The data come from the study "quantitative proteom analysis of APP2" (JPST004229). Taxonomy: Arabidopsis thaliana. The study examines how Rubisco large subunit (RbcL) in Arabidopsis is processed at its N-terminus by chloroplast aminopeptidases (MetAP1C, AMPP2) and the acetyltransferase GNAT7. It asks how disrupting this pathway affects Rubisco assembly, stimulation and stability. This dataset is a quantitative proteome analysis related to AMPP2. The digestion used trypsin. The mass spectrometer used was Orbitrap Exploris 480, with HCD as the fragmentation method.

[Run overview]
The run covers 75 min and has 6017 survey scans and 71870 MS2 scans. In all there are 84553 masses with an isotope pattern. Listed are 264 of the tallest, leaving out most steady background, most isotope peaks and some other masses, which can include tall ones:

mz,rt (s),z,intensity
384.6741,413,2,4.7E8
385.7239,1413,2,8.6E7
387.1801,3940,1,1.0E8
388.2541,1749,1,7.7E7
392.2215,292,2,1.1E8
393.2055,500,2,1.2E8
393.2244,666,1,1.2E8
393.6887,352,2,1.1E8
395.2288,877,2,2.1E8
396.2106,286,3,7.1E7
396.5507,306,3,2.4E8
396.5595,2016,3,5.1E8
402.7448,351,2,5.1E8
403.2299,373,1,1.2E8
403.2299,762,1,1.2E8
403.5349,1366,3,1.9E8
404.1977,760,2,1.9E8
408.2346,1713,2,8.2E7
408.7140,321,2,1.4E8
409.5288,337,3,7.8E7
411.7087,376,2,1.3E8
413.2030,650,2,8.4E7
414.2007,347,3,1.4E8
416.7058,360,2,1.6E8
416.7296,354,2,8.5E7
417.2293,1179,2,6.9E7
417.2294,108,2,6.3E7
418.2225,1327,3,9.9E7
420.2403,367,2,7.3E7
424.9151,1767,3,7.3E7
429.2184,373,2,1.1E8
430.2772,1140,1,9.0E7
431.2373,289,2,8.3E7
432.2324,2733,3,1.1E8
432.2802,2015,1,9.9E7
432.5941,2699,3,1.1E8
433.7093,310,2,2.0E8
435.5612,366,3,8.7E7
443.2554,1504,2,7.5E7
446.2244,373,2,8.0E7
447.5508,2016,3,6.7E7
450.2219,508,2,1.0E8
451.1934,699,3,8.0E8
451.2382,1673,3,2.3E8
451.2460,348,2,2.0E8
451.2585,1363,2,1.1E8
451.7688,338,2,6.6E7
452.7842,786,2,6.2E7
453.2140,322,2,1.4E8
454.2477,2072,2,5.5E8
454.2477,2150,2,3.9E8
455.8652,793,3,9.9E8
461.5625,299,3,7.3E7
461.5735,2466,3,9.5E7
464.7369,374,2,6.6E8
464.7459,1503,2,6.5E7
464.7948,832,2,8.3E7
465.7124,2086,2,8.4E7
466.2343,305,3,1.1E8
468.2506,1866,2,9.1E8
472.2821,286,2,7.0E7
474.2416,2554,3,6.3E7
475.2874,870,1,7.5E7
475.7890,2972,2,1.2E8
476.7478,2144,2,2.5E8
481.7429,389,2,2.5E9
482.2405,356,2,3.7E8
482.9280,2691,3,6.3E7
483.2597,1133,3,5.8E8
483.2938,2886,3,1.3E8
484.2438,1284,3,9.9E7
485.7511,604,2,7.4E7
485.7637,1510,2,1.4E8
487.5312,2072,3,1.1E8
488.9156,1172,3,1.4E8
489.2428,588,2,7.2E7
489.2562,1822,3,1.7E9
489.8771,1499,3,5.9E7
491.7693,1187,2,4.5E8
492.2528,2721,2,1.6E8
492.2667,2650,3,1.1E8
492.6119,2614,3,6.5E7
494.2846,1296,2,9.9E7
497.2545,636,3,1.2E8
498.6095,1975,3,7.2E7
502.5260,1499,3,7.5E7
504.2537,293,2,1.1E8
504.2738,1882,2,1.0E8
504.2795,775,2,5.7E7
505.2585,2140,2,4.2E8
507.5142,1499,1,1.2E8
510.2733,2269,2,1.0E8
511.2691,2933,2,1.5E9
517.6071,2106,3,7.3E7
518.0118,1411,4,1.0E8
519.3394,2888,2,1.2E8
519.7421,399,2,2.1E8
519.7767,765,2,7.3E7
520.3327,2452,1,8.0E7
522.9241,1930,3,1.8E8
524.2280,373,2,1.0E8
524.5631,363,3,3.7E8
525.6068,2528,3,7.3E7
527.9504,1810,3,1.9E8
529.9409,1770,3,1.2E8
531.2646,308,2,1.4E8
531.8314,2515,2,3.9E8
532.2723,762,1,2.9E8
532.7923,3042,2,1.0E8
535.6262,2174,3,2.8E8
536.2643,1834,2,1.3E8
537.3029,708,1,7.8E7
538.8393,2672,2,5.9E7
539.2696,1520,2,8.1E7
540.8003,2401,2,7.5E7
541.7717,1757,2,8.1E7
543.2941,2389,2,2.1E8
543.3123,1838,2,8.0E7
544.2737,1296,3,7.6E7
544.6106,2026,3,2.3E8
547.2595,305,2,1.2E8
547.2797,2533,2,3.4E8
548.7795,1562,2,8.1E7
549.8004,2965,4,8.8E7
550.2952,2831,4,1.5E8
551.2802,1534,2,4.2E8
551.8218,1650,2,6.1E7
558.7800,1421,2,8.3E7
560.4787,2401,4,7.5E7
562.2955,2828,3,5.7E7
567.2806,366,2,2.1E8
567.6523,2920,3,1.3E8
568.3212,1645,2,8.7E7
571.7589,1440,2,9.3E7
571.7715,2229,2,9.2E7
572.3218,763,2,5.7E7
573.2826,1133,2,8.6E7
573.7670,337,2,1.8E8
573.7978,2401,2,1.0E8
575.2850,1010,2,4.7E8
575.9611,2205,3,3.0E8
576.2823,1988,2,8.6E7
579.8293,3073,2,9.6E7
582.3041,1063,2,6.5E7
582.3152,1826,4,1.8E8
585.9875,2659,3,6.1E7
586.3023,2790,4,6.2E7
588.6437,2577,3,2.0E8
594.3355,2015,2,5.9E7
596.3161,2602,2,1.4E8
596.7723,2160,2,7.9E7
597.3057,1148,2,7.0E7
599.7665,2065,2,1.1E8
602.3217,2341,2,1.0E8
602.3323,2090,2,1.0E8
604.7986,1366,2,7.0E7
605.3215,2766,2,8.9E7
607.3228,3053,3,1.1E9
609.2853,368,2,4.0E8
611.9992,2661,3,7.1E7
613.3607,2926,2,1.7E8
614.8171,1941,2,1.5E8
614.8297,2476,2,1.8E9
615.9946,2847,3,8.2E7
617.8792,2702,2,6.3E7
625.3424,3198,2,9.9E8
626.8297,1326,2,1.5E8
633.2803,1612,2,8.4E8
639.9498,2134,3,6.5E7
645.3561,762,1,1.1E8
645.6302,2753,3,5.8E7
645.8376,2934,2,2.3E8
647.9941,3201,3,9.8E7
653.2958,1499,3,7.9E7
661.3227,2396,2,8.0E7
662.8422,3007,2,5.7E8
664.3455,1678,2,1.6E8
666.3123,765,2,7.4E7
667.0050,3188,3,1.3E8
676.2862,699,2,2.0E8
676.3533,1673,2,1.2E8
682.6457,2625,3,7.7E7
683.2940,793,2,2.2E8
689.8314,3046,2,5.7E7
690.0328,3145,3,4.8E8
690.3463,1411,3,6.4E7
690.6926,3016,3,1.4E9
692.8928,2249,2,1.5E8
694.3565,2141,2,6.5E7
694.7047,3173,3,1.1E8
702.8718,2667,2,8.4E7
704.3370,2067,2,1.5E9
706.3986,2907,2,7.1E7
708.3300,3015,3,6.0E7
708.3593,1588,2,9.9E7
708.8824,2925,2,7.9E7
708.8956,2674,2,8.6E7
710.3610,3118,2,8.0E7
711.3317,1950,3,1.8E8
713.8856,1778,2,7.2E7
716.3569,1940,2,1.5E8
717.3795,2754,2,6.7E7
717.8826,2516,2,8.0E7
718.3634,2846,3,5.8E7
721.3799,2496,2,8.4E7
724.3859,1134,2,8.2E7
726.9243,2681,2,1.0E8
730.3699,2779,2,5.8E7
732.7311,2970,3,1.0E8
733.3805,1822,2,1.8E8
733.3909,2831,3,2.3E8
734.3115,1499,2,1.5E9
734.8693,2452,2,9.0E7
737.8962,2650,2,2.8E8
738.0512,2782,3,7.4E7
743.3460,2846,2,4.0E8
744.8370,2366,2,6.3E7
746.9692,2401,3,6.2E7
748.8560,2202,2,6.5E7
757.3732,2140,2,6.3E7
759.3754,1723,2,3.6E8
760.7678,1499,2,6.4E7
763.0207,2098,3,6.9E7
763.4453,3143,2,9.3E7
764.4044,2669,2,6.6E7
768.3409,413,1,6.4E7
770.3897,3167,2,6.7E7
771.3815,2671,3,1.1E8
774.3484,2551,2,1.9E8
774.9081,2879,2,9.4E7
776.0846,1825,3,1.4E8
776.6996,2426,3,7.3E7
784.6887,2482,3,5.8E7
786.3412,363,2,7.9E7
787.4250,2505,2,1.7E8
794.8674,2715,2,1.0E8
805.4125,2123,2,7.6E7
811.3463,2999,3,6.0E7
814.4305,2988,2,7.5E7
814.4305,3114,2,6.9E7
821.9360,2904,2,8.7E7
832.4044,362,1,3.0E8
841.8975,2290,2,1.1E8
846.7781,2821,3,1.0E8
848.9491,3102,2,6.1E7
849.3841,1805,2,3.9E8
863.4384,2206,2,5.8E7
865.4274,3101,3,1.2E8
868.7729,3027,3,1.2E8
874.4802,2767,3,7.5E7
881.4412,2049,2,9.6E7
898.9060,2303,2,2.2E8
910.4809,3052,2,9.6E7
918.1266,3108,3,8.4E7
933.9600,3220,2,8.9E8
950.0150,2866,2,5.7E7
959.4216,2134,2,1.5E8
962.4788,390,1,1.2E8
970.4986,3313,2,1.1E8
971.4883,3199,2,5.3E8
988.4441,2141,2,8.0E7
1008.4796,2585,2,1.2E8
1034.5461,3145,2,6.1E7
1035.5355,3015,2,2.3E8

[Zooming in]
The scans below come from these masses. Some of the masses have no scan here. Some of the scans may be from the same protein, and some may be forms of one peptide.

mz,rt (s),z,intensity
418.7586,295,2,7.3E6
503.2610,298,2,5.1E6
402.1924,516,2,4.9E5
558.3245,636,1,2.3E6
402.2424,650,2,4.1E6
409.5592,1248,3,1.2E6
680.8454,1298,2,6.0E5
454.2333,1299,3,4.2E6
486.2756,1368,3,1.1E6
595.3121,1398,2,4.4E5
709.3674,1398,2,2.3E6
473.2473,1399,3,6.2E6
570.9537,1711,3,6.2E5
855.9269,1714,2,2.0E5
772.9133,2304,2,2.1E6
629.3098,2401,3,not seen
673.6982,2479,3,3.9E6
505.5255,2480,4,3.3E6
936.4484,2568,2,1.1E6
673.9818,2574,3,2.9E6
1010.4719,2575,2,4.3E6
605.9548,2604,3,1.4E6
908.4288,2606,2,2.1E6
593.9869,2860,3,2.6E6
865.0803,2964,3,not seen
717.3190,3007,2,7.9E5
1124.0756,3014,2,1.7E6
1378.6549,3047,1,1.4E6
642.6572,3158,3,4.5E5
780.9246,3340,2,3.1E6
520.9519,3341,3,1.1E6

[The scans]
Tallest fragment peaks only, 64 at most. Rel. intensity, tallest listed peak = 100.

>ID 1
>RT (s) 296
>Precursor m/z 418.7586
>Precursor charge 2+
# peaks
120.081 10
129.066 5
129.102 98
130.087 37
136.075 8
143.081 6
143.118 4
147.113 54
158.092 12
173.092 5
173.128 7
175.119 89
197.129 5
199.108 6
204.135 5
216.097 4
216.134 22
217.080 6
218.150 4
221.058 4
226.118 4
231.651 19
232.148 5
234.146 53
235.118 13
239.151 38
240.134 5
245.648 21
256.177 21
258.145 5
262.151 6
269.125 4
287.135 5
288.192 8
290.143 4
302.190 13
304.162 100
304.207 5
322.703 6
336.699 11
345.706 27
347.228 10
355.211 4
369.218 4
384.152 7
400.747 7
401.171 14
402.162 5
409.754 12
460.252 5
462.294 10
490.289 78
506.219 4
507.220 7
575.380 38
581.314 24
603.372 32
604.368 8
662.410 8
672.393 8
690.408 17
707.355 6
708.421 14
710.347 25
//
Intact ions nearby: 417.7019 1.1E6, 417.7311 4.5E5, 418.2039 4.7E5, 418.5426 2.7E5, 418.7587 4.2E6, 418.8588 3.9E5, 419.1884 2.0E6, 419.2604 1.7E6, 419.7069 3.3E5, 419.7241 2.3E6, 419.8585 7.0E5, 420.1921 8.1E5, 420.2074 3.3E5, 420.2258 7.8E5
Likeliest peptide: VRPHLSK [near certain]
What each peak is: y1-18 = 129.102 | y1-17 = 130.087 | y1 = 147.113 | y2-18 = 216.134 | y2 = 234.146 | int(PH) = 235.118 | b2-17 = 239.151 | b4^2 = 245.648 | b2 = 256.177 | b5^2 = 302.190 | b6-18^2 = 336.699 | b6^2 = 345.706 | y3 = 347.228 | precursor-18^2 = 409.754 | a4 = 462.294 | b4 = 490.289 | a5 = 575.380 | b5 = 603.372 | a6 = 662.410 | b6-18 = 672.393 | b6 = 690.408

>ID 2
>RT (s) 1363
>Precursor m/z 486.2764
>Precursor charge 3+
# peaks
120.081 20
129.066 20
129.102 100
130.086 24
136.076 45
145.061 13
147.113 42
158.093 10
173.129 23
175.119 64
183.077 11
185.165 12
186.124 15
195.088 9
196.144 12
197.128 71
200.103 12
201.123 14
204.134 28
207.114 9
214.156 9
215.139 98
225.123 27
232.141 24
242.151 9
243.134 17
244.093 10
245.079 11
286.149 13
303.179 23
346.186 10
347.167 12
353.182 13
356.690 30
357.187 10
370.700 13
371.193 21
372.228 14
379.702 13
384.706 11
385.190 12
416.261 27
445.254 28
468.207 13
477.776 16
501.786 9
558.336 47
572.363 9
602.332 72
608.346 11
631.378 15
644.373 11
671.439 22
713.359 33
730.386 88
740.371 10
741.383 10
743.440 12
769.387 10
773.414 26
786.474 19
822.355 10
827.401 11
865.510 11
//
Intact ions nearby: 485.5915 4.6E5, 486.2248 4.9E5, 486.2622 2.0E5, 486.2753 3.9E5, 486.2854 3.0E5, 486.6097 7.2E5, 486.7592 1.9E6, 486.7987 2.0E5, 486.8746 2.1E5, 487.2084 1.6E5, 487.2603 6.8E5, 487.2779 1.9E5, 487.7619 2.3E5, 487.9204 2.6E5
Likeliest peptide: QLVNHGHILVNGR [near certain]
What each peak is: y1-17 = 158.093 | y1 = 175.119 | a2 = 214.156 | b2-17 = 225.123 | y2 = 232.141 | b2 = 242.151 | y3 = 346.186 | b7-17^2 = 385.190 | y4 = 445.254 | y9^2 = 501.786 | y5 = 558.336 | y11^2 = 608.346 | b7-17 = 769.387 | y8 = 865.510

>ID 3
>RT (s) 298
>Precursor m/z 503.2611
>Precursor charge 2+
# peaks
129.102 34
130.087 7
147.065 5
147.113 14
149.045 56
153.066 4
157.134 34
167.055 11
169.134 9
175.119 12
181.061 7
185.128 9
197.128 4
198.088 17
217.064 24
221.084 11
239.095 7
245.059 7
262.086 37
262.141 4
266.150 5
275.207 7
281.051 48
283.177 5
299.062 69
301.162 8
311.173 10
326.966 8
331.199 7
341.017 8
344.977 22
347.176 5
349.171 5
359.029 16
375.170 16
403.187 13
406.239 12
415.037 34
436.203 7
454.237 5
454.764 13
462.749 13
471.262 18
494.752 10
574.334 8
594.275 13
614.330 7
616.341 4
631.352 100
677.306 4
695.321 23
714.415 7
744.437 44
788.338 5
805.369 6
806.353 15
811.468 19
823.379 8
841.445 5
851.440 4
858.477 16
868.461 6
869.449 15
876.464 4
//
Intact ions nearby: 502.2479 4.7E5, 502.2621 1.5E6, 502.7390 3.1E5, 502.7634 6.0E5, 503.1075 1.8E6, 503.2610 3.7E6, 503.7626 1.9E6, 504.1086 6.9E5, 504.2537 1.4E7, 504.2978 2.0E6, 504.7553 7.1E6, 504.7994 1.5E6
Likeliest peptide: M(ox)NIGSRPSK [near certain]
What each peak is: y1-18 = 129.102 | y1-17 = 130.087 | y1 = 147.113 | b2-64 = 198.088 | b2-17 = 245.059 | b2 = 262.086 | int(GSR) = 301.162 | b3-64 = 311.173 | y3 = 331.199 | a3 = 347.176 | b3 = 375.170 | precursor-64^2 = 471.262 | precursor-17^2 = 494.752 | y5 = 574.334 | y6-17 = 614.330 | y6 = 631.352 | y7 = 744.437 | y8 = 858.477

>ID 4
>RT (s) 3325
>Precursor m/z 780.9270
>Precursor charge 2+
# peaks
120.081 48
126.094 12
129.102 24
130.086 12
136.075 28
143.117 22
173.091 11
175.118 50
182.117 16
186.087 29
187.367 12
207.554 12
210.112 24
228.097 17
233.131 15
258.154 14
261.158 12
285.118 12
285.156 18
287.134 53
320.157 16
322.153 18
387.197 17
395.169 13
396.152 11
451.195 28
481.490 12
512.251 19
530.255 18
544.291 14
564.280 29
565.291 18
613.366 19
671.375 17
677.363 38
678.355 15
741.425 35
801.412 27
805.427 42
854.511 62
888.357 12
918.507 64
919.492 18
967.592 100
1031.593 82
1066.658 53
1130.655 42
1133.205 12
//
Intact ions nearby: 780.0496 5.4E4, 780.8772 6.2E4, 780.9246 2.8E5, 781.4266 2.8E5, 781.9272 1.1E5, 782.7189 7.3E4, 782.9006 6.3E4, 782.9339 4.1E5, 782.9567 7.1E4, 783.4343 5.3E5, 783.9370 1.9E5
Likeliest peptide: GSTGQVLLQLLEM(ox)R [near certain]
What each peak is: y1 = 175.118 | b3-18 = 228.097 | y2-64 = 258.154 | b4-18 = 285.118 | int(GQV) = 285.156 | int(TGQ) = 287.134 | y2 = 322.153 | y3-64 = 387.197 | y3 = 451.195 | b6 = 530.255 | y4 = 564.280 | y5-64 = 613.366 | y5 = 677.363 | y6-64 = 741.425 | y6 = 805.427 | y7-64 = 854.511 | y7 = 918.507 | y8-64 = 967.592 | y8 = 1031.593 | y9-64 = 1066.658 | y9 = 1130.655

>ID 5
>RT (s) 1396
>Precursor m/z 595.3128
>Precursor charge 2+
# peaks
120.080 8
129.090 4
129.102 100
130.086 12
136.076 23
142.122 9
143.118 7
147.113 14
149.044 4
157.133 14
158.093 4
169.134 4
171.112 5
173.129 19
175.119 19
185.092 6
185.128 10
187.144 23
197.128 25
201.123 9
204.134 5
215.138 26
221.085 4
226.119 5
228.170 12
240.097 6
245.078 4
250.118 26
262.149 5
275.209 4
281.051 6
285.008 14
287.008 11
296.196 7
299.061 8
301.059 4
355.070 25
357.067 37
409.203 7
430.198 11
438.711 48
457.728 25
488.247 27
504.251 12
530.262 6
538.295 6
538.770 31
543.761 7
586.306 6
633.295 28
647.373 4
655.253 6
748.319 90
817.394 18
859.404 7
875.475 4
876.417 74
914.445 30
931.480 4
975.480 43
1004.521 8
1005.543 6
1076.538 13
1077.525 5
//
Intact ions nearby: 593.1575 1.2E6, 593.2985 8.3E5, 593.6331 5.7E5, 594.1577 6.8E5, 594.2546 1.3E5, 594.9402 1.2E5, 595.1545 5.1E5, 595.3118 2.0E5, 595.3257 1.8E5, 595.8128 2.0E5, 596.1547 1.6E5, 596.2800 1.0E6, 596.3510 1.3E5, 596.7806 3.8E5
Likeliest peptide: ITVKDEQNSR [near certain]
What each peak is: y1-17 = 158.093 | int(TV-28) = 173.129 | y1 = 175.119 | a2 = 187.144 | b2-18 = 197.128 | int(TV) = 201.123 | b2 = 215.138 | int(VK) = 228.170 | int(DE) = 245.078 | y2 = 262.149 | b3-18 = 296.196 | y7-17^2 = 430.198 | y7^2 = 438.711 | y8^2 = 488.247 | y4 = 504.251 | y9-17^2 = 530.262 | y9^2 = 538.770 | precursor-18^2 = 586.306 | y5 = 633.295 | y6 = 748.319 | y7 = 876.417 | y8 = 975.480 | y9 = 1076.538

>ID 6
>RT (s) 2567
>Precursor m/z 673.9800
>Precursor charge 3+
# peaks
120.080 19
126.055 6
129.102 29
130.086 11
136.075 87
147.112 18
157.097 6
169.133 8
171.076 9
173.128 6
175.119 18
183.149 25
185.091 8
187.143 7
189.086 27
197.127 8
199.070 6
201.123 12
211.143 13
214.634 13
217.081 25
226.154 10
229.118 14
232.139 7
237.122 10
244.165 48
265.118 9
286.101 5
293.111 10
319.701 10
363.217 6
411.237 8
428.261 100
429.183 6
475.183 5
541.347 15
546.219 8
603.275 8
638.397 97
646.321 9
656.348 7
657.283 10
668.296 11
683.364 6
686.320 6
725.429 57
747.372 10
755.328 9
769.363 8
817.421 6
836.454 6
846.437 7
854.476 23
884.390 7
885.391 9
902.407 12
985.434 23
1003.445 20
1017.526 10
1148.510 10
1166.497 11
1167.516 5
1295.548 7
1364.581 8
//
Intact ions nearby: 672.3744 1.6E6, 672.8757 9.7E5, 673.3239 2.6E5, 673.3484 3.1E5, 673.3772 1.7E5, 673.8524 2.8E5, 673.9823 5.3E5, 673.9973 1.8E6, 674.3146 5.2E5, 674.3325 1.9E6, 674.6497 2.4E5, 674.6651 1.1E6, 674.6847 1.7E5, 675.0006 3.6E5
Likeliest peptide: VENQDAIDAAM(ox)VGM(ox)LADPK [very likely]
What each peak is: y1-18 = 129.102 | y1-17 = 130.086 | y1 = 147.112 | a2 = 201.123 | y2-18 = 226.154 | b2 = 229.118 | y2 = 244.165 | b6 = 657.283 | y7 = 747.372 | y8 = 846.437 | b8 = 885.391
Further peaks fit a co-eluting peptide: SESINHSFTYESPLPVGR (3+), giving y1 = 175.119 | b2 = 217.081 | y2 = 232.139 | y4 = 428.261 | y5 = 541.347 | y6 = 638.397 | b6 = 668.296 | y7 = 725.429 | b7 = 755.328 | y8 = 854.476 | b9 = 1003.445 | b11 = 1295.548

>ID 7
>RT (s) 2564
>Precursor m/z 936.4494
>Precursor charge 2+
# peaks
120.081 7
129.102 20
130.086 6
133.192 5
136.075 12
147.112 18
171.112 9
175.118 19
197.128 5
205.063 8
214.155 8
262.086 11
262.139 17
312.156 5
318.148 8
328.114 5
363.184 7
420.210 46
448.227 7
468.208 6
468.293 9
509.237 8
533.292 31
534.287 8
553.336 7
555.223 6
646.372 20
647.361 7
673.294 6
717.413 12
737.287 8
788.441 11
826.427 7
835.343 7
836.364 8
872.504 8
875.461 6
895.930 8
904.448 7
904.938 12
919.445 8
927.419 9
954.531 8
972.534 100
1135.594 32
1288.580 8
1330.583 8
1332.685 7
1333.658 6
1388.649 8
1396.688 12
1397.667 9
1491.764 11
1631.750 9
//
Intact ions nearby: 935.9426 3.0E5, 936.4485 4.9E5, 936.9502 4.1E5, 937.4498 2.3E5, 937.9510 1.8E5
Likeliest peptide: LGM(ox)GTNM(ox)YPSAALLGTDK [near certain]
What each peak is: y1-18 = 129.102 | y1-17 = 130.086 | Imm-Y = 136.075 | y1 = 147.112 | b2 = 171.112 | int(GM(ox)) = 205.063 | int(NM(ox)) = 262.086 | y2 = 262.139 | b3 = 318.148 | y3 = 363.184 | y4 = 420.210 | y5 = 533.292 | int(PSAALL) = 553.336 | y6 = 646.372 | b7-64 = 673.294 | y7 = 717.413 | b7 = 737.287 | y8 = 788.441 | precursor-64^2 = 904.448 | y10-18 = 954.531 | y10 = 972.534 | y11 = 1135.594 | y13 = 1396.688

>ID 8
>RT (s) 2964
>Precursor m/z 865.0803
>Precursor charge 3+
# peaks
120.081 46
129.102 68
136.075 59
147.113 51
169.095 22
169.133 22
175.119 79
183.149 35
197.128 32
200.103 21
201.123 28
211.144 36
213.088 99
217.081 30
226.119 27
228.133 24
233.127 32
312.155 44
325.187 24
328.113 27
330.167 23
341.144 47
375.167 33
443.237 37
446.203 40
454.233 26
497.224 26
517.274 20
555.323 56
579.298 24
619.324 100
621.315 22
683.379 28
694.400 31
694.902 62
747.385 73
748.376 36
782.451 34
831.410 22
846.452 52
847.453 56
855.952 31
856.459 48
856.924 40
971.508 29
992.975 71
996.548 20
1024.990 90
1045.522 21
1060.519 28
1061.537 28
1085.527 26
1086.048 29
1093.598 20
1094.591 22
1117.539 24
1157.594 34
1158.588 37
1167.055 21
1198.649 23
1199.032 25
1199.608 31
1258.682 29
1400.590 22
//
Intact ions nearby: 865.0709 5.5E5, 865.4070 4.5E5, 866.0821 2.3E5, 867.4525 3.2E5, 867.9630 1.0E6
Likeliest peptide: VPYNAPLIQFSSWM(ox)GGDRDGNPR [very likely]
What each peak is: Imm-F = 120.081 | Imm-Y = 136.075 | a2 = 169.133 | y1 = 175.119 | b2 = 197.128 | y4 = 443.237 | b9 = 996.548 | y18^2 = 1024.990 | y19^2 = 1060.519 | y20-64^2 = 1085.527 | y20^2 = 1117.539 | y21-64^2 = 1167.055 | y21^2 = 1199.032

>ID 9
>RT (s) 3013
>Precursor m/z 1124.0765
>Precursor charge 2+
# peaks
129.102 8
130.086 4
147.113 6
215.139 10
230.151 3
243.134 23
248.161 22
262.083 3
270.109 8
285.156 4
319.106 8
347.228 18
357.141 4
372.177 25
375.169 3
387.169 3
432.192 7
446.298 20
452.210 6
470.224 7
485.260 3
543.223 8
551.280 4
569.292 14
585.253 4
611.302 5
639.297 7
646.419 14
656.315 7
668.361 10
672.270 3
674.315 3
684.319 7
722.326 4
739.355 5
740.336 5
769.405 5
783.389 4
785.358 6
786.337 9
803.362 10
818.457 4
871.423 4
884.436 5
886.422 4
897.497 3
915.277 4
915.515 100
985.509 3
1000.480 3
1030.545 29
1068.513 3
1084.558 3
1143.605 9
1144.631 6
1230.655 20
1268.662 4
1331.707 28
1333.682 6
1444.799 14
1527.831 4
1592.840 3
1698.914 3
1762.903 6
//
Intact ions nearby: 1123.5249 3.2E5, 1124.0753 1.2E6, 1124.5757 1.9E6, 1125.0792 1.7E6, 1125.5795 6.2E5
Likeliest peptide: LEELGNM(ox)LTSLDPGDSIVVTK [near certain]
What each peak is: y1-18 = 129.102 | y1-17 = 130.086 | y1 = 147.113 | a2 = 215.139 | y2-18 = 230.151 | b2 = 243.134 | y2 = 248.161 | int(NM(ox)) = 262.083 | int(DPG) = 270.109 | int(LGN) = 285.156 | int(GNM(ox)) = 319.106 | y3 = 347.228 | int(PGDS) = 357.141 | b3 = 372.177 | int(NM(ox)L) = 375.169 | int(LGNM(ox)) = 432.192 | y4 = 446.298 | int(PGDSI) = 470.224 | b4 = 485.260 | int(PGDSIV) = 569.292 | b6-17 = 639.297 | y6 = 646.419 | b7-18 = 785.358 | b7-17 = 786.337 | b7 = 803.362 | y8 = 818.457 | y9-18 = 897.497 | y9 = 915.515 | y10 = 1030.545 | y12 = 1230.655 | y13 = 1331.707 | y14 = 1444.799 | y15-64 = 1527.831 | y17 = 1762.903

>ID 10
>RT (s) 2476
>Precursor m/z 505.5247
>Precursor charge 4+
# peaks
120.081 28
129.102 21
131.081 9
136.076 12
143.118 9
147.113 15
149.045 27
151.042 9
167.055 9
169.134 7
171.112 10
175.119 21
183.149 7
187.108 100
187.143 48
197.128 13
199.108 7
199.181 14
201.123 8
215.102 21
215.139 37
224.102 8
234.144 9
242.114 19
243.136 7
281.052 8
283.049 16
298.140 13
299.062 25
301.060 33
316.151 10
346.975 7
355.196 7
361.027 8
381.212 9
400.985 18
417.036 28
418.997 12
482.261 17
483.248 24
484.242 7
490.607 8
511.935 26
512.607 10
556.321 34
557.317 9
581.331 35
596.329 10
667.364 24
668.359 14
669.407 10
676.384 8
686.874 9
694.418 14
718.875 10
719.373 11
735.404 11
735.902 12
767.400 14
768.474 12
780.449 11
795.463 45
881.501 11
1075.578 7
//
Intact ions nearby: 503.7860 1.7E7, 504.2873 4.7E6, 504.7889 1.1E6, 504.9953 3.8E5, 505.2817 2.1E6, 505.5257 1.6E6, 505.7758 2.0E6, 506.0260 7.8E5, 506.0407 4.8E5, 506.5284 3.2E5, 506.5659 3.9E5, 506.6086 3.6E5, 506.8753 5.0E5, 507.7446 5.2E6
Likeliest peptide: ASTIIPTM(ox)IGHTIAIHNGR [near certain]
What each peak is: a2 = 131.081 | y1 = 175.119 | b3-18 = 242.114 | b4-18 = 355.196 | y4 = 483.248 | y14^3 = 511.935 | y5 = 596.329 | y6 = 667.364 | y12^2 = 668.359 | y13-64^2 = 686.874 | y13^2 = 718.875 | y13^2 iso1 = 719.373 | y14-64^2 = 735.404 | y14-64^2 iso1 = 735.902 | y14^2 = 767.400 | y7 = 780.449 | y8 = 881.501 | y10 = 1075.578
Further peaks fit a co-eluting peptide: DVTIVTFSK (2+), giving y1 = 147.113 | b2 = 215.102 | y2 = 234.144 | b3 = 316.151 | y3 = 381.212 | y4 = 482.261 | y5 = 581.331 | y6 = 694.418 | y7 = 795.463

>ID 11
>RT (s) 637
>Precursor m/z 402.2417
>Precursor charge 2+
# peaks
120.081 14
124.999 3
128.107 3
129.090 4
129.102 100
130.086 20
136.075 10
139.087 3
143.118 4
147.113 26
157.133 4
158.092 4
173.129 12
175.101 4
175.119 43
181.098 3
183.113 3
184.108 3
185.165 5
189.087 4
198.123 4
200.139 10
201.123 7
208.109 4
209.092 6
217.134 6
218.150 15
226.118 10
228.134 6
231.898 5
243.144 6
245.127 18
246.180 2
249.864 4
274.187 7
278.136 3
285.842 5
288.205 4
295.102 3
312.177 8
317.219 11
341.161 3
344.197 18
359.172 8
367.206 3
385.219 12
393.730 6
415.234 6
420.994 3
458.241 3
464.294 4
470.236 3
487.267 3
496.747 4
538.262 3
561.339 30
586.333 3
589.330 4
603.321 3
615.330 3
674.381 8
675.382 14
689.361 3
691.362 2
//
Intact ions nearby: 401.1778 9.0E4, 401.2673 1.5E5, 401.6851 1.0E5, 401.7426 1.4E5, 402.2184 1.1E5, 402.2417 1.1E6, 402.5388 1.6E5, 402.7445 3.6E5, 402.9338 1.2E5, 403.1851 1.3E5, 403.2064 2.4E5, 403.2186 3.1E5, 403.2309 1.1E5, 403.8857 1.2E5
Likeliest peptide: KNPFVAK [near certain]
What each peak is: Imm-F = 120.081 | y1-18 = 129.102 | y1-17 = 130.086 | y1 = 147.113 | y2-18 = 200.139 | y2-17 = 201.123 | y2 = 218.150 | b2-17 = 226.118 | b2 = 243.144 | y3 = 317.219 | int(PFV) = 344.197 | int(NPF) = 359.172 | precursor-17^2 = 393.730 | int(PFVA) = 415.234 | int(NPFV) = 458.241 | b4-17 = 470.236 | b4 = 487.267 | y5 = 561.339 | b5 = 586.333 | y6 = 675.382

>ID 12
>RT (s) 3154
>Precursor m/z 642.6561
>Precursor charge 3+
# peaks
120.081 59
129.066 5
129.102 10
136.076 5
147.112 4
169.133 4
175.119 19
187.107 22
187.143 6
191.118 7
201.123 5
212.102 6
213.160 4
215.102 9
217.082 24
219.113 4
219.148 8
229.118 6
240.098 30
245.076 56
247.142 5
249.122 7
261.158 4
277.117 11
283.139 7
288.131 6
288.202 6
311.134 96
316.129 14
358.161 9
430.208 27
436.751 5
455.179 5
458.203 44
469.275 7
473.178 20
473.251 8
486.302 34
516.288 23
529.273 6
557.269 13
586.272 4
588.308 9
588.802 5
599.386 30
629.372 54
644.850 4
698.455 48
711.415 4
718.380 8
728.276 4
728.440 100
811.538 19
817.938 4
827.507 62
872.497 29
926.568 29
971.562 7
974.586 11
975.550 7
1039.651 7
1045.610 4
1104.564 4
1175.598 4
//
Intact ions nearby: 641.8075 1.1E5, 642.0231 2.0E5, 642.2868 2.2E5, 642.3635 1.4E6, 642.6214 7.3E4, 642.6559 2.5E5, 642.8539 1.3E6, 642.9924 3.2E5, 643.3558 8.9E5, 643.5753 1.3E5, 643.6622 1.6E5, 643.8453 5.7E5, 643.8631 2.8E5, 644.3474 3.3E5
Likeliest peptide: DVFEFLAESSSLKPNSR [very likely]
What each peak is: Imm-F = 120.081 | y1 = 175.119 | a2 = 187.107 | b2 = 215.102 | y4 = 473.251 | y11^2 = 588.308 | y12^2 = 644.850 | y13^2 = 718.380 | y10 = 1104.564 | y11 = 1175.598
Further peaks fit a co-eluting peptide: DELDIVIPTIR (2+), giving b2 = 245.076 | y2 = 288.202 | b3 = 358.161 | y4 = 486.302 | b5 = 586.272 | y5 = 599.386 | y6 = 698.455 | y7 = 811.538 | y8 = 926.568 | y9 = 1039.651

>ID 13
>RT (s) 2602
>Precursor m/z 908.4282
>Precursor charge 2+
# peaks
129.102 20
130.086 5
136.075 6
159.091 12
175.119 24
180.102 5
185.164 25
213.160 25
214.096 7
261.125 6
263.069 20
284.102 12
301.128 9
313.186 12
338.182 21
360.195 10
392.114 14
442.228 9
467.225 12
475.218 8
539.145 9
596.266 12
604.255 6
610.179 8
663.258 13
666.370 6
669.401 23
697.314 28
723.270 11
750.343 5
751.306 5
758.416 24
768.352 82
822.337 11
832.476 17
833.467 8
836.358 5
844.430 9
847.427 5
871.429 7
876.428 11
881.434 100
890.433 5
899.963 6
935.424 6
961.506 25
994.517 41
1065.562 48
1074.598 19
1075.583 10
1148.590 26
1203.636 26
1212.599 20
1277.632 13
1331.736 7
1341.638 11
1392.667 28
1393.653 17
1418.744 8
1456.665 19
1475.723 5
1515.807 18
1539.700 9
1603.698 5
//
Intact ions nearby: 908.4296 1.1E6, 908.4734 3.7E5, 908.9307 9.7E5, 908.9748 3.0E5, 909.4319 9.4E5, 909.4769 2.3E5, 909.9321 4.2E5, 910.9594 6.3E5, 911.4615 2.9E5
Likeliest peptide: VLM(ox)DEM(ox)AIIATEEYR [near certain]
What each peak is: Imm-Y = 136.075 | y1 = 175.119 | a2 = 185.164 | b2 = 213.160 | int(LM(ox)) = 261.125 | int(M(ox)D) = 263.069 | y2 = 338.182 | b3 = 360.195 | int(M(ox)DE) = 392.114 | y3 = 467.225 | b4 = 475.218 | int(M(ox)DEM(ox)) = 539.145 | y4 = 596.266 | y5 = 697.314 | y6-18 = 750.343 | b6 = 751.306 | y6 = 768.352 | b7 = 822.337 | b8-64 = 871.429 | precursor-64^2 = 876.428 | y7 = 881.434 | b8 = 935.424 | y8 = 994.517 | y9 = 1065.562 | y10-64 = 1148.590 | y10 = 1212.599 | y11-64 = 1277.632 | y11 = 1341.638 | y12-64 = 1392.667 | y12 = 1456.665 | y13-64 = 1539.700 | y13 = 1603.698

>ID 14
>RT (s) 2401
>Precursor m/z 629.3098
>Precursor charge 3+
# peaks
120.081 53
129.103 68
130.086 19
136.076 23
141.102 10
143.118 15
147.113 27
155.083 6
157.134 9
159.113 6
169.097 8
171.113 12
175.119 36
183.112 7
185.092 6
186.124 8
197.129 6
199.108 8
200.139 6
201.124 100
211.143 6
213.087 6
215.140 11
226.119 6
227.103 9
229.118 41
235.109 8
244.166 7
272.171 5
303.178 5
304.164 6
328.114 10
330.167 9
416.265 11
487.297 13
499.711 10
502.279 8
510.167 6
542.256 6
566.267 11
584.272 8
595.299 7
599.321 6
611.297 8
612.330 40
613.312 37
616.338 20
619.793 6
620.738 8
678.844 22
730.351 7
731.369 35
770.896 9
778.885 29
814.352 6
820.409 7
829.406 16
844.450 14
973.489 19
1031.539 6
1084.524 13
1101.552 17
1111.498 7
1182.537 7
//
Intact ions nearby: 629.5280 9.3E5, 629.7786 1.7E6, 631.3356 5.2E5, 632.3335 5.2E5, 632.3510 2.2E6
Likeliest peptide: DITPDDKQELDEALQR [near certain]
What each peak is: int(TP-28) = 171.113 | y1 = 175.119 | int(PD-28) = 185.092 | int(IT-18) = 197.129 | int(TP) = 199.108 | a2 = 201.124 | int(PD) = 213.087 | int(IT) = 215.140 | b2 = 229.118 | y2 = 303.178 | int(PDD) = 328.114 | b3 = 330.167 | y3 = 416.265 | y4 = 487.297 | b5 = 542.256 | y5-17 = 599.321 | y5 = 616.338 | y12^2 = 730.351 | y6 = 731.369 | y13^2 = 778.885 | y14-18^2 = 820.409 | y14^2 = 829.406 | y7 = 844.450 | y8 = 973.489 | y9-17 = 1084.524 | y9 = 1101.552

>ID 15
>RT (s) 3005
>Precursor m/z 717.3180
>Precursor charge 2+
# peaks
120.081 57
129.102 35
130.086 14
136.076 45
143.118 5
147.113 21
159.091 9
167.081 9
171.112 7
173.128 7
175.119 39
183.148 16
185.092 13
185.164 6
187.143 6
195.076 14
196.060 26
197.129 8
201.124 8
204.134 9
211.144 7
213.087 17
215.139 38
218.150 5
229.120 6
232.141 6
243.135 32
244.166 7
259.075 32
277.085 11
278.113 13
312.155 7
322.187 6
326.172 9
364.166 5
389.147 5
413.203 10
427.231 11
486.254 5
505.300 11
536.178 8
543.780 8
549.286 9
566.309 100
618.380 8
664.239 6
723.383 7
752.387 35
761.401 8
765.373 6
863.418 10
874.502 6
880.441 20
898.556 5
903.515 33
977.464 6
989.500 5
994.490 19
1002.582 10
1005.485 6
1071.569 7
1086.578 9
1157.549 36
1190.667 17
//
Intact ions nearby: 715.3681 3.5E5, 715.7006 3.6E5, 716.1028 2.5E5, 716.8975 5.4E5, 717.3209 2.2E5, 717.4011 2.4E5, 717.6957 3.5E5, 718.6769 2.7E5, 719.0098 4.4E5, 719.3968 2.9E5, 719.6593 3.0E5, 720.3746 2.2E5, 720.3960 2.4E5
Likeliest peptide: EM(ox)YNQWPFFR [near certain]
What each peak is: Imm-F = 120.081 | Imm-Y = 136.076 | Imm-W = 159.091 | y1 = 175.119 | b2-64 = 213.087 | b2-18 = 259.075 | b2 = 277.085 | int(YN) = 278.113 | y2 = 322.187 | b4-18 = 536.178 | y4-17 = 549.286 | y4 = 566.309 | b5-18 = 664.239 | y5 = 752.387 | y6-17 = 863.418 | y6 = 880.441 | y7-17 = 977.464 | y7 = 994.490 | y8 = 1157.549
Further peaks fit a co-eluting peptide: IESTVGEVLSTIGK (2+), giving y1 = 147.113 | y2 = 204.134 | b2 = 243.135 | y5 = 505.300 | y6 = 618.380 | y9 = 903.515 | y10 = 1002.582 | y12 = 1190.667

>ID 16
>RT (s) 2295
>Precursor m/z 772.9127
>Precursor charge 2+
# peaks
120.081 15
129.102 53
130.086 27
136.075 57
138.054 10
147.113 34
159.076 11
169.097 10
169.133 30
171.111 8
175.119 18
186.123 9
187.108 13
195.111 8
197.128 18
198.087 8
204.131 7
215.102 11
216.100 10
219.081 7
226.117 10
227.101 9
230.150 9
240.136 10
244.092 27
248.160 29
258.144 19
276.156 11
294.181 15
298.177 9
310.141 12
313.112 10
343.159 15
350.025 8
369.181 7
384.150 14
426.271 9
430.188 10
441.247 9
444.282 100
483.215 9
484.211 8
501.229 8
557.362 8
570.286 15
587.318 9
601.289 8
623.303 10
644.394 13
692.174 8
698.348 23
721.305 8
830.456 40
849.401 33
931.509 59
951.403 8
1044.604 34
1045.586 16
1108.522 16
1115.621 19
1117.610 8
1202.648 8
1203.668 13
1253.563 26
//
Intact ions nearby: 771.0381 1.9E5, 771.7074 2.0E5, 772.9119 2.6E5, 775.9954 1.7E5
Likeliest peptide: VDQSALTGESLPVTK [near certain]
What each peak is: y1-18 = 129.102 | y1-17 = 130.086 | y1 = 147.113 | int(SA) = 159.076 | int(PV-28) = 169.133 | a2 = 187.108 | int(PV) = 197.128 | b2 = 215.102 | y2-18 = 230.150 | int(DQ) = 244.092 | y2 = 248.160 | int(SLP) = 298.177 | b3 = 343.159 | y4-18 = 426.271 | b4 = 430.188 | y4 = 444.282 | b5-18 = 483.215 | b5-17 = 484.211 | b5 = 501.229 | y5 = 557.362 | y6 = 644.394 | y8 = 830.456 | y9 = 931.509 | y10 = 1044.604 | y11 = 1115.621 | y12 = 1202.648

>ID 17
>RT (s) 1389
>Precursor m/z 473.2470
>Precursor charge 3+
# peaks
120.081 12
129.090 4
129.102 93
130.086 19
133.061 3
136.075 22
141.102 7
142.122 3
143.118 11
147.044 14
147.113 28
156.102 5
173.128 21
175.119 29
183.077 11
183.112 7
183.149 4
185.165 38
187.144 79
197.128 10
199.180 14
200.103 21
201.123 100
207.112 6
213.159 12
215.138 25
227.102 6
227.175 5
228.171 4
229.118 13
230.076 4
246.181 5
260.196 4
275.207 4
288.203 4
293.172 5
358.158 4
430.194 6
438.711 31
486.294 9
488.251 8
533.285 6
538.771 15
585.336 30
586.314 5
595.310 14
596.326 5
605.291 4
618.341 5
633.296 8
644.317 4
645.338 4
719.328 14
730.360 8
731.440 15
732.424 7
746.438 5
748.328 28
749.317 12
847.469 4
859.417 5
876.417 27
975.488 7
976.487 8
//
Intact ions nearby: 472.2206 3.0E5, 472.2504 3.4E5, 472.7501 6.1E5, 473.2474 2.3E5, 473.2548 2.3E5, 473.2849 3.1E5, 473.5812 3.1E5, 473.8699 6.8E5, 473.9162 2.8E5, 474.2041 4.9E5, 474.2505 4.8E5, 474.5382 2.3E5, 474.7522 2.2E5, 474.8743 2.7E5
Against scan 5, the neutral mass is about 228.11 Da heavier. The two peak together, so the shorter may have broken off the longer in the ion source. Recurring here: that scan's y1, y5, y6, y7, y7^2, y8, y8^2 and y9^2.
Likeliest peptide: DIITVKDEQNSR [near certain]
What each peak is: y1 = 175.119 | a2 = 201.123 | b2 = 229.118 | y7-17^2 = 430.194 | y7^2 = 438.711 | y8^2 = 488.251 | y9^2 = 538.771 | y10-18^2 = 586.314 | y10^2 = 595.310 | y5 = 633.296 | y6 = 748.328 | y7 = 876.417 | y8 = 975.488 | y8 iso1 = 976.487

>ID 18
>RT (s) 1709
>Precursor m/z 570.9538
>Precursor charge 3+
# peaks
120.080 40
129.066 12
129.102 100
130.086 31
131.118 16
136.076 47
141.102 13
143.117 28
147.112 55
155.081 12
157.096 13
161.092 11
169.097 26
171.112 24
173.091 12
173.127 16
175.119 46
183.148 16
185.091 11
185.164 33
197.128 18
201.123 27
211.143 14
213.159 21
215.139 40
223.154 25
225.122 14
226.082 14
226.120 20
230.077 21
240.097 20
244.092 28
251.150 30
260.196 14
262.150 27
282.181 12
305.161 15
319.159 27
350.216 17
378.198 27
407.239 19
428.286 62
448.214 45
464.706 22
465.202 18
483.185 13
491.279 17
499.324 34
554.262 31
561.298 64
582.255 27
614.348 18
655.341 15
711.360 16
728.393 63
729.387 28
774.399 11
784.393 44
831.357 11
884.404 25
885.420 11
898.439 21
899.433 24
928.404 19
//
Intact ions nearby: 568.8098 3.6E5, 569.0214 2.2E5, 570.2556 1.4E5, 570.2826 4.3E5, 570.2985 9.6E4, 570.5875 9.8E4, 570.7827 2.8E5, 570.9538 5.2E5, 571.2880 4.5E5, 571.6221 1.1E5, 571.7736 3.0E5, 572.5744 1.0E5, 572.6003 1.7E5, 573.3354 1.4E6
Likeliest peptide: HIVGM(ox)TGDGVNDAPALK [near certain]
What each peak is: y1-18 = 129.102 | y1-17 = 130.086 | y1 = 147.112 | a2 = 223.154 | int(GDG) = 230.077 | b2 = 251.150 | y2 = 260.196 | int(PAL) = 282.181 | b6-18^2 = 319.159 | b3 = 350.216 | b4 = 407.239 | y4 = 428.286 | y5 = 499.324 | y6 = 614.348 | y7-17 = 711.360 | y7 = 728.393

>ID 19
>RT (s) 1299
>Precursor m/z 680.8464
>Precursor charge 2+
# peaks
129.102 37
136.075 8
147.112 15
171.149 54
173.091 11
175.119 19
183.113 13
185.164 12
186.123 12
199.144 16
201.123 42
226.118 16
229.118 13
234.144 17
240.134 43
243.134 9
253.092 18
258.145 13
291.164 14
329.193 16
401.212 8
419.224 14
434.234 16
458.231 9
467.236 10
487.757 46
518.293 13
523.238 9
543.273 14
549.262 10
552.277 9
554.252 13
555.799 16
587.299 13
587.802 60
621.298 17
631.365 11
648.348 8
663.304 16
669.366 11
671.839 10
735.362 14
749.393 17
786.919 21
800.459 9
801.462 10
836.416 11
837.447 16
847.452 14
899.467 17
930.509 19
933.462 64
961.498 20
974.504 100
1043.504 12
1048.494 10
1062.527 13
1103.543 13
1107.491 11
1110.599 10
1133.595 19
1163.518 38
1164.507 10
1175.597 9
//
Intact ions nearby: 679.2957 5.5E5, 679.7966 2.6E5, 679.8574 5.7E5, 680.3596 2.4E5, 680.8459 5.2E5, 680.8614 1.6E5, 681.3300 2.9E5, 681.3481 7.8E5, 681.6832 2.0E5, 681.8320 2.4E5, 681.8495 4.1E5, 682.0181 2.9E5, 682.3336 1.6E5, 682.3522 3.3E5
Likeliest peptide: GSLEPQKYEGPR [near certain]
What each peak is: Imm-Y = 136.075 | y1 = 175.119 | b3-18 = 240.134 | b3 = 258.145 | y3 = 329.193 | y4 = 458.231 | y8^2 = 487.757 | y9-18^2 = 543.273 | y9^2 = 552.277 | y5 = 621.298 | precursor-18^2 = 671.839 | y6 = 749.393 | y8 = 974.504 | y9 = 1103.543
Further peaks fit a co-eluting peptide: EVATNSELVQSGK (2+), giving y1 = 147.112 | b2 = 229.118 | y3 = 291.164 | y4 = 419.224 | y5 = 518.293 | y8 = 847.452 | y9 = 961.498

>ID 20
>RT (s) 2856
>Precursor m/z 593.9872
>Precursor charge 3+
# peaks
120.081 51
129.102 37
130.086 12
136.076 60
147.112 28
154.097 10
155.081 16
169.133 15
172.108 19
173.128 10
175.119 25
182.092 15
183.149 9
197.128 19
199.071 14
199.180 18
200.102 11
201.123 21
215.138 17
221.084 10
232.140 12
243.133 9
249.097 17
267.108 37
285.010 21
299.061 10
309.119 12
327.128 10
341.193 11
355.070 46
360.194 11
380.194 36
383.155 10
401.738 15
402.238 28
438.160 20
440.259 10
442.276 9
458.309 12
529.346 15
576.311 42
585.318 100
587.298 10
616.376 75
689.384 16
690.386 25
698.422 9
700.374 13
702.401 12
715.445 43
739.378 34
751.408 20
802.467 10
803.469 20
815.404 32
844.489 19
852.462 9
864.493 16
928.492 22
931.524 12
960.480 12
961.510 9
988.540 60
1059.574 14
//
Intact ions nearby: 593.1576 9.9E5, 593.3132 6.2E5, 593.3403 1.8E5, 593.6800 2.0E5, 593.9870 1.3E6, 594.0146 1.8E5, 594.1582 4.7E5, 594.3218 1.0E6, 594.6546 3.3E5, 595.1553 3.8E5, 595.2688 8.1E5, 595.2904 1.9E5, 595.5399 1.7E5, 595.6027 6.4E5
Likeliest peptide: EHLPVYIIDLM(ox)VGHK [near certain]
What each peak is: y1-18 = 129.102 | y1-17 = 130.086 | Imm-Y = 136.076 | y1 = 147.112 | b2-18 = 249.097 | b2 = 267.108 | y3 = 341.193 | int(PVY) = 360.194 | b3 = 380.194 | y4 = 440.259 | b5 = 576.311 | y5 = 587.298 | y6 = 700.374 | b6 = 739.378 | y7-64 = 751.408 | y7 = 815.404 | b7 = 852.462 | y8-64 = 864.493 | y8 = 928.492

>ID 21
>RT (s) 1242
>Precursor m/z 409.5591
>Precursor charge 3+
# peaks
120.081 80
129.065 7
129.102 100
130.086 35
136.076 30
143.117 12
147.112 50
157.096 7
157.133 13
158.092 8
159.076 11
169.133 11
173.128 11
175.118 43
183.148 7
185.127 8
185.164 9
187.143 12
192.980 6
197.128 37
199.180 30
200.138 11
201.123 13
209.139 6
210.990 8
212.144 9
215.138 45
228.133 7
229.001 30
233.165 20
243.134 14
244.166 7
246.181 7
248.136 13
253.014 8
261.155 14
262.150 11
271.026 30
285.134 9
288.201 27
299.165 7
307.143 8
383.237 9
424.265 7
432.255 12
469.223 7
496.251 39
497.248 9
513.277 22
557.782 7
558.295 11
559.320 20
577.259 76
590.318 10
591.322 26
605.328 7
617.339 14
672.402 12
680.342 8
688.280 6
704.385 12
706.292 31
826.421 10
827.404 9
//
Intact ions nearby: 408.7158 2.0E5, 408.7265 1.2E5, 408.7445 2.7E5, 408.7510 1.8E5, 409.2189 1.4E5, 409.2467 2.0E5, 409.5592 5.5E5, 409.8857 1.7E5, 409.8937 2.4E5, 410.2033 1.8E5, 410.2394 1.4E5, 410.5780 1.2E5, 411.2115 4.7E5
Likeliest peptide: QIRDPSFHVK [near certain]
What each peak is: Imm-F = 120.081 | y1-18 = 129.102 | y1-17 = 130.086 | y1 = 147.112 | y2 = 246.181 | b4-18^2 = 248.136 | y3 = 383.237 | b4-17 = 496.251 | b4 = 513.277 | y5 = 617.339 | b7-18 = 826.421 | b7-17 = 827.404

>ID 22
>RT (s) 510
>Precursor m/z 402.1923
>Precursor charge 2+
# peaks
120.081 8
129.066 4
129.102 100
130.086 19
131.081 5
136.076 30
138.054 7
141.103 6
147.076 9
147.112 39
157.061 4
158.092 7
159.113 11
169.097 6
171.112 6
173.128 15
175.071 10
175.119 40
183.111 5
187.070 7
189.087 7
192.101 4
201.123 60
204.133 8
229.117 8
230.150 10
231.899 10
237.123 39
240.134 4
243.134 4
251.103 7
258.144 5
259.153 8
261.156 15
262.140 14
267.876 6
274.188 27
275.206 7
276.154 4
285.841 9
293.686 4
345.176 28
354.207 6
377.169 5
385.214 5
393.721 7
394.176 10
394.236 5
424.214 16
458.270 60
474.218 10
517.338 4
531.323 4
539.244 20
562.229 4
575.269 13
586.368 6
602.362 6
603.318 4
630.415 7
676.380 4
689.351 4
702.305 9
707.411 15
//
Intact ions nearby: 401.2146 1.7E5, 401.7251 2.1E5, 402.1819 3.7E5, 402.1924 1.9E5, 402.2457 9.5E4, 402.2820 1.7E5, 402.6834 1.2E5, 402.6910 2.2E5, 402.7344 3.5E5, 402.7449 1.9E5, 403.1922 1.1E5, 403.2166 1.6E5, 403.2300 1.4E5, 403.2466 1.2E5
Likeliest peptide: DITPDDK [near certain]
What each peak is: y1-18 = 129.102 | y1-17 = 130.086 | y1 = 147.112 | a2 = 201.123 | b2 = 229.117 | y2 = 262.140 | y3 = 377.169 | y4 = 474.218 | y5 = 575.269

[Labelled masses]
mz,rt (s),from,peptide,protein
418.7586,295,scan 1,VRPHLSK,PPC2
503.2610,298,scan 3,M(ox)NIGSRPSK,PPC2 (or a close relative)
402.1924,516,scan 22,DITPDDK,PPC2 (or a close relative)
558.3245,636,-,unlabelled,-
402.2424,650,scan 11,KNPFVAK,rps19
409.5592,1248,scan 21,QIRDPSFHVK,PPC2
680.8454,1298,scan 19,GSLEPQKYEGPR,PDIL2-1
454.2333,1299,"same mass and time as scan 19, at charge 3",GSLEPQKYEGPR,PDIL2-1
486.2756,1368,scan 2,QLVNHGHILVNGR,rps4
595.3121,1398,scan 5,ITVKDEQNSR,rps4
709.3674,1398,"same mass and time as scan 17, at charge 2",DIITVKDEQNSR,rps4
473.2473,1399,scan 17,DIITVKDEQNSR,rps4
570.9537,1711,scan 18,HIVGM(ox)TGDGVNDAPALK,AHA1 (or a close relative)
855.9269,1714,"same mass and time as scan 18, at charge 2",HIVGM(ox)TGDGVNDAPALK,AHA1 (or a close relative)
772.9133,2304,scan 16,VDQSALTGESLPVTK,AHA1 (or a close relative)
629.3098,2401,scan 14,DITPDDKQELDEALQR,PPC2 (or a close relative)
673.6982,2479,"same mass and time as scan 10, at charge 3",ASTIIPTM(ox)IGHTIAIHNGR,rps19
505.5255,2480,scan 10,ASTIIPTM(ox)IGHTIAIHNGR,rps19
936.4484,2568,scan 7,LGM(ox)GTNM(ox)YPSAALLGTDK,AHA1
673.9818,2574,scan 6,VENQDAIDAAM(ox)VGM(ox)LADPK,AHA1 (or a close relative)
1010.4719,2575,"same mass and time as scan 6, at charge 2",VENQDAIDAAM(ox)VGM(ox)LADPK,AHA1 (or a close relative)
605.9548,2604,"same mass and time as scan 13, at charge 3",VLM(ox)DEM(ox)AIIATEEYR,PPC2
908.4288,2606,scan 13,VLM(ox)DEM(ox)AIIATEEYR,PPC2
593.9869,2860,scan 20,EHLPVYIIDLM(ox)VGHK,rps19
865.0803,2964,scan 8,VPYNAPLIQFSSWM(ox)GGDRDGNPR,PPC2 (or a close relative)
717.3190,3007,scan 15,EM(ox)YNQWPFFR,PPC2
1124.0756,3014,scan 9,LEELGNM(ox)LTSLDPGDSIVVTK,PPC2
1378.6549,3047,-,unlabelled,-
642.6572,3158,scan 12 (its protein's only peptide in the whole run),DVFEFLAESSSLKPNSR,Methyltransferase type 12 domain-containing protein (A0A384KRQ5) (rests on one peptide)
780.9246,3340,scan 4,GSTGQVLLQLLEM(ox)R,rps4
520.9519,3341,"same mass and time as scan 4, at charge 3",GSTGQVLLQLLEM(ox)R,rps4

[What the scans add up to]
- Scans 1, 3, 8, 9, 13, 14, 15, 21 and 22: 9 peptides of Phosphoenolpyruvate carboxylase 2 (PPC2, Q5GM68). These scans cover residues 76-96, 199-214, 271-293, 708-722, 747-755, 807-816 and 904-920 of its 963 residues. 4 of the peptides could also come from a close relative.
- Scans 2, 4, 5 and 17: 4 peptides of Small ribosomal subunit protein uS4c (rps4, P56799). These scans cover residues 77-90, 109-121 and 134-145 of its 201 residues.
- Scans 6, 7, 16 and 18: 4 peptides of ATPase 1, plasma membrane-type (AHA1, P20649). These scans cover residues 176-190, 368-386, 525-542 and 581-597 of its 949 residues. 3 of the peptides could also come from a close relative.
- Scans 10, 11 and 20: 3 peptides of Small ribosomal subunit protein uS19c (rps19, P56808). These scans cover residues 7-13 and 37-70 of its 92 residues.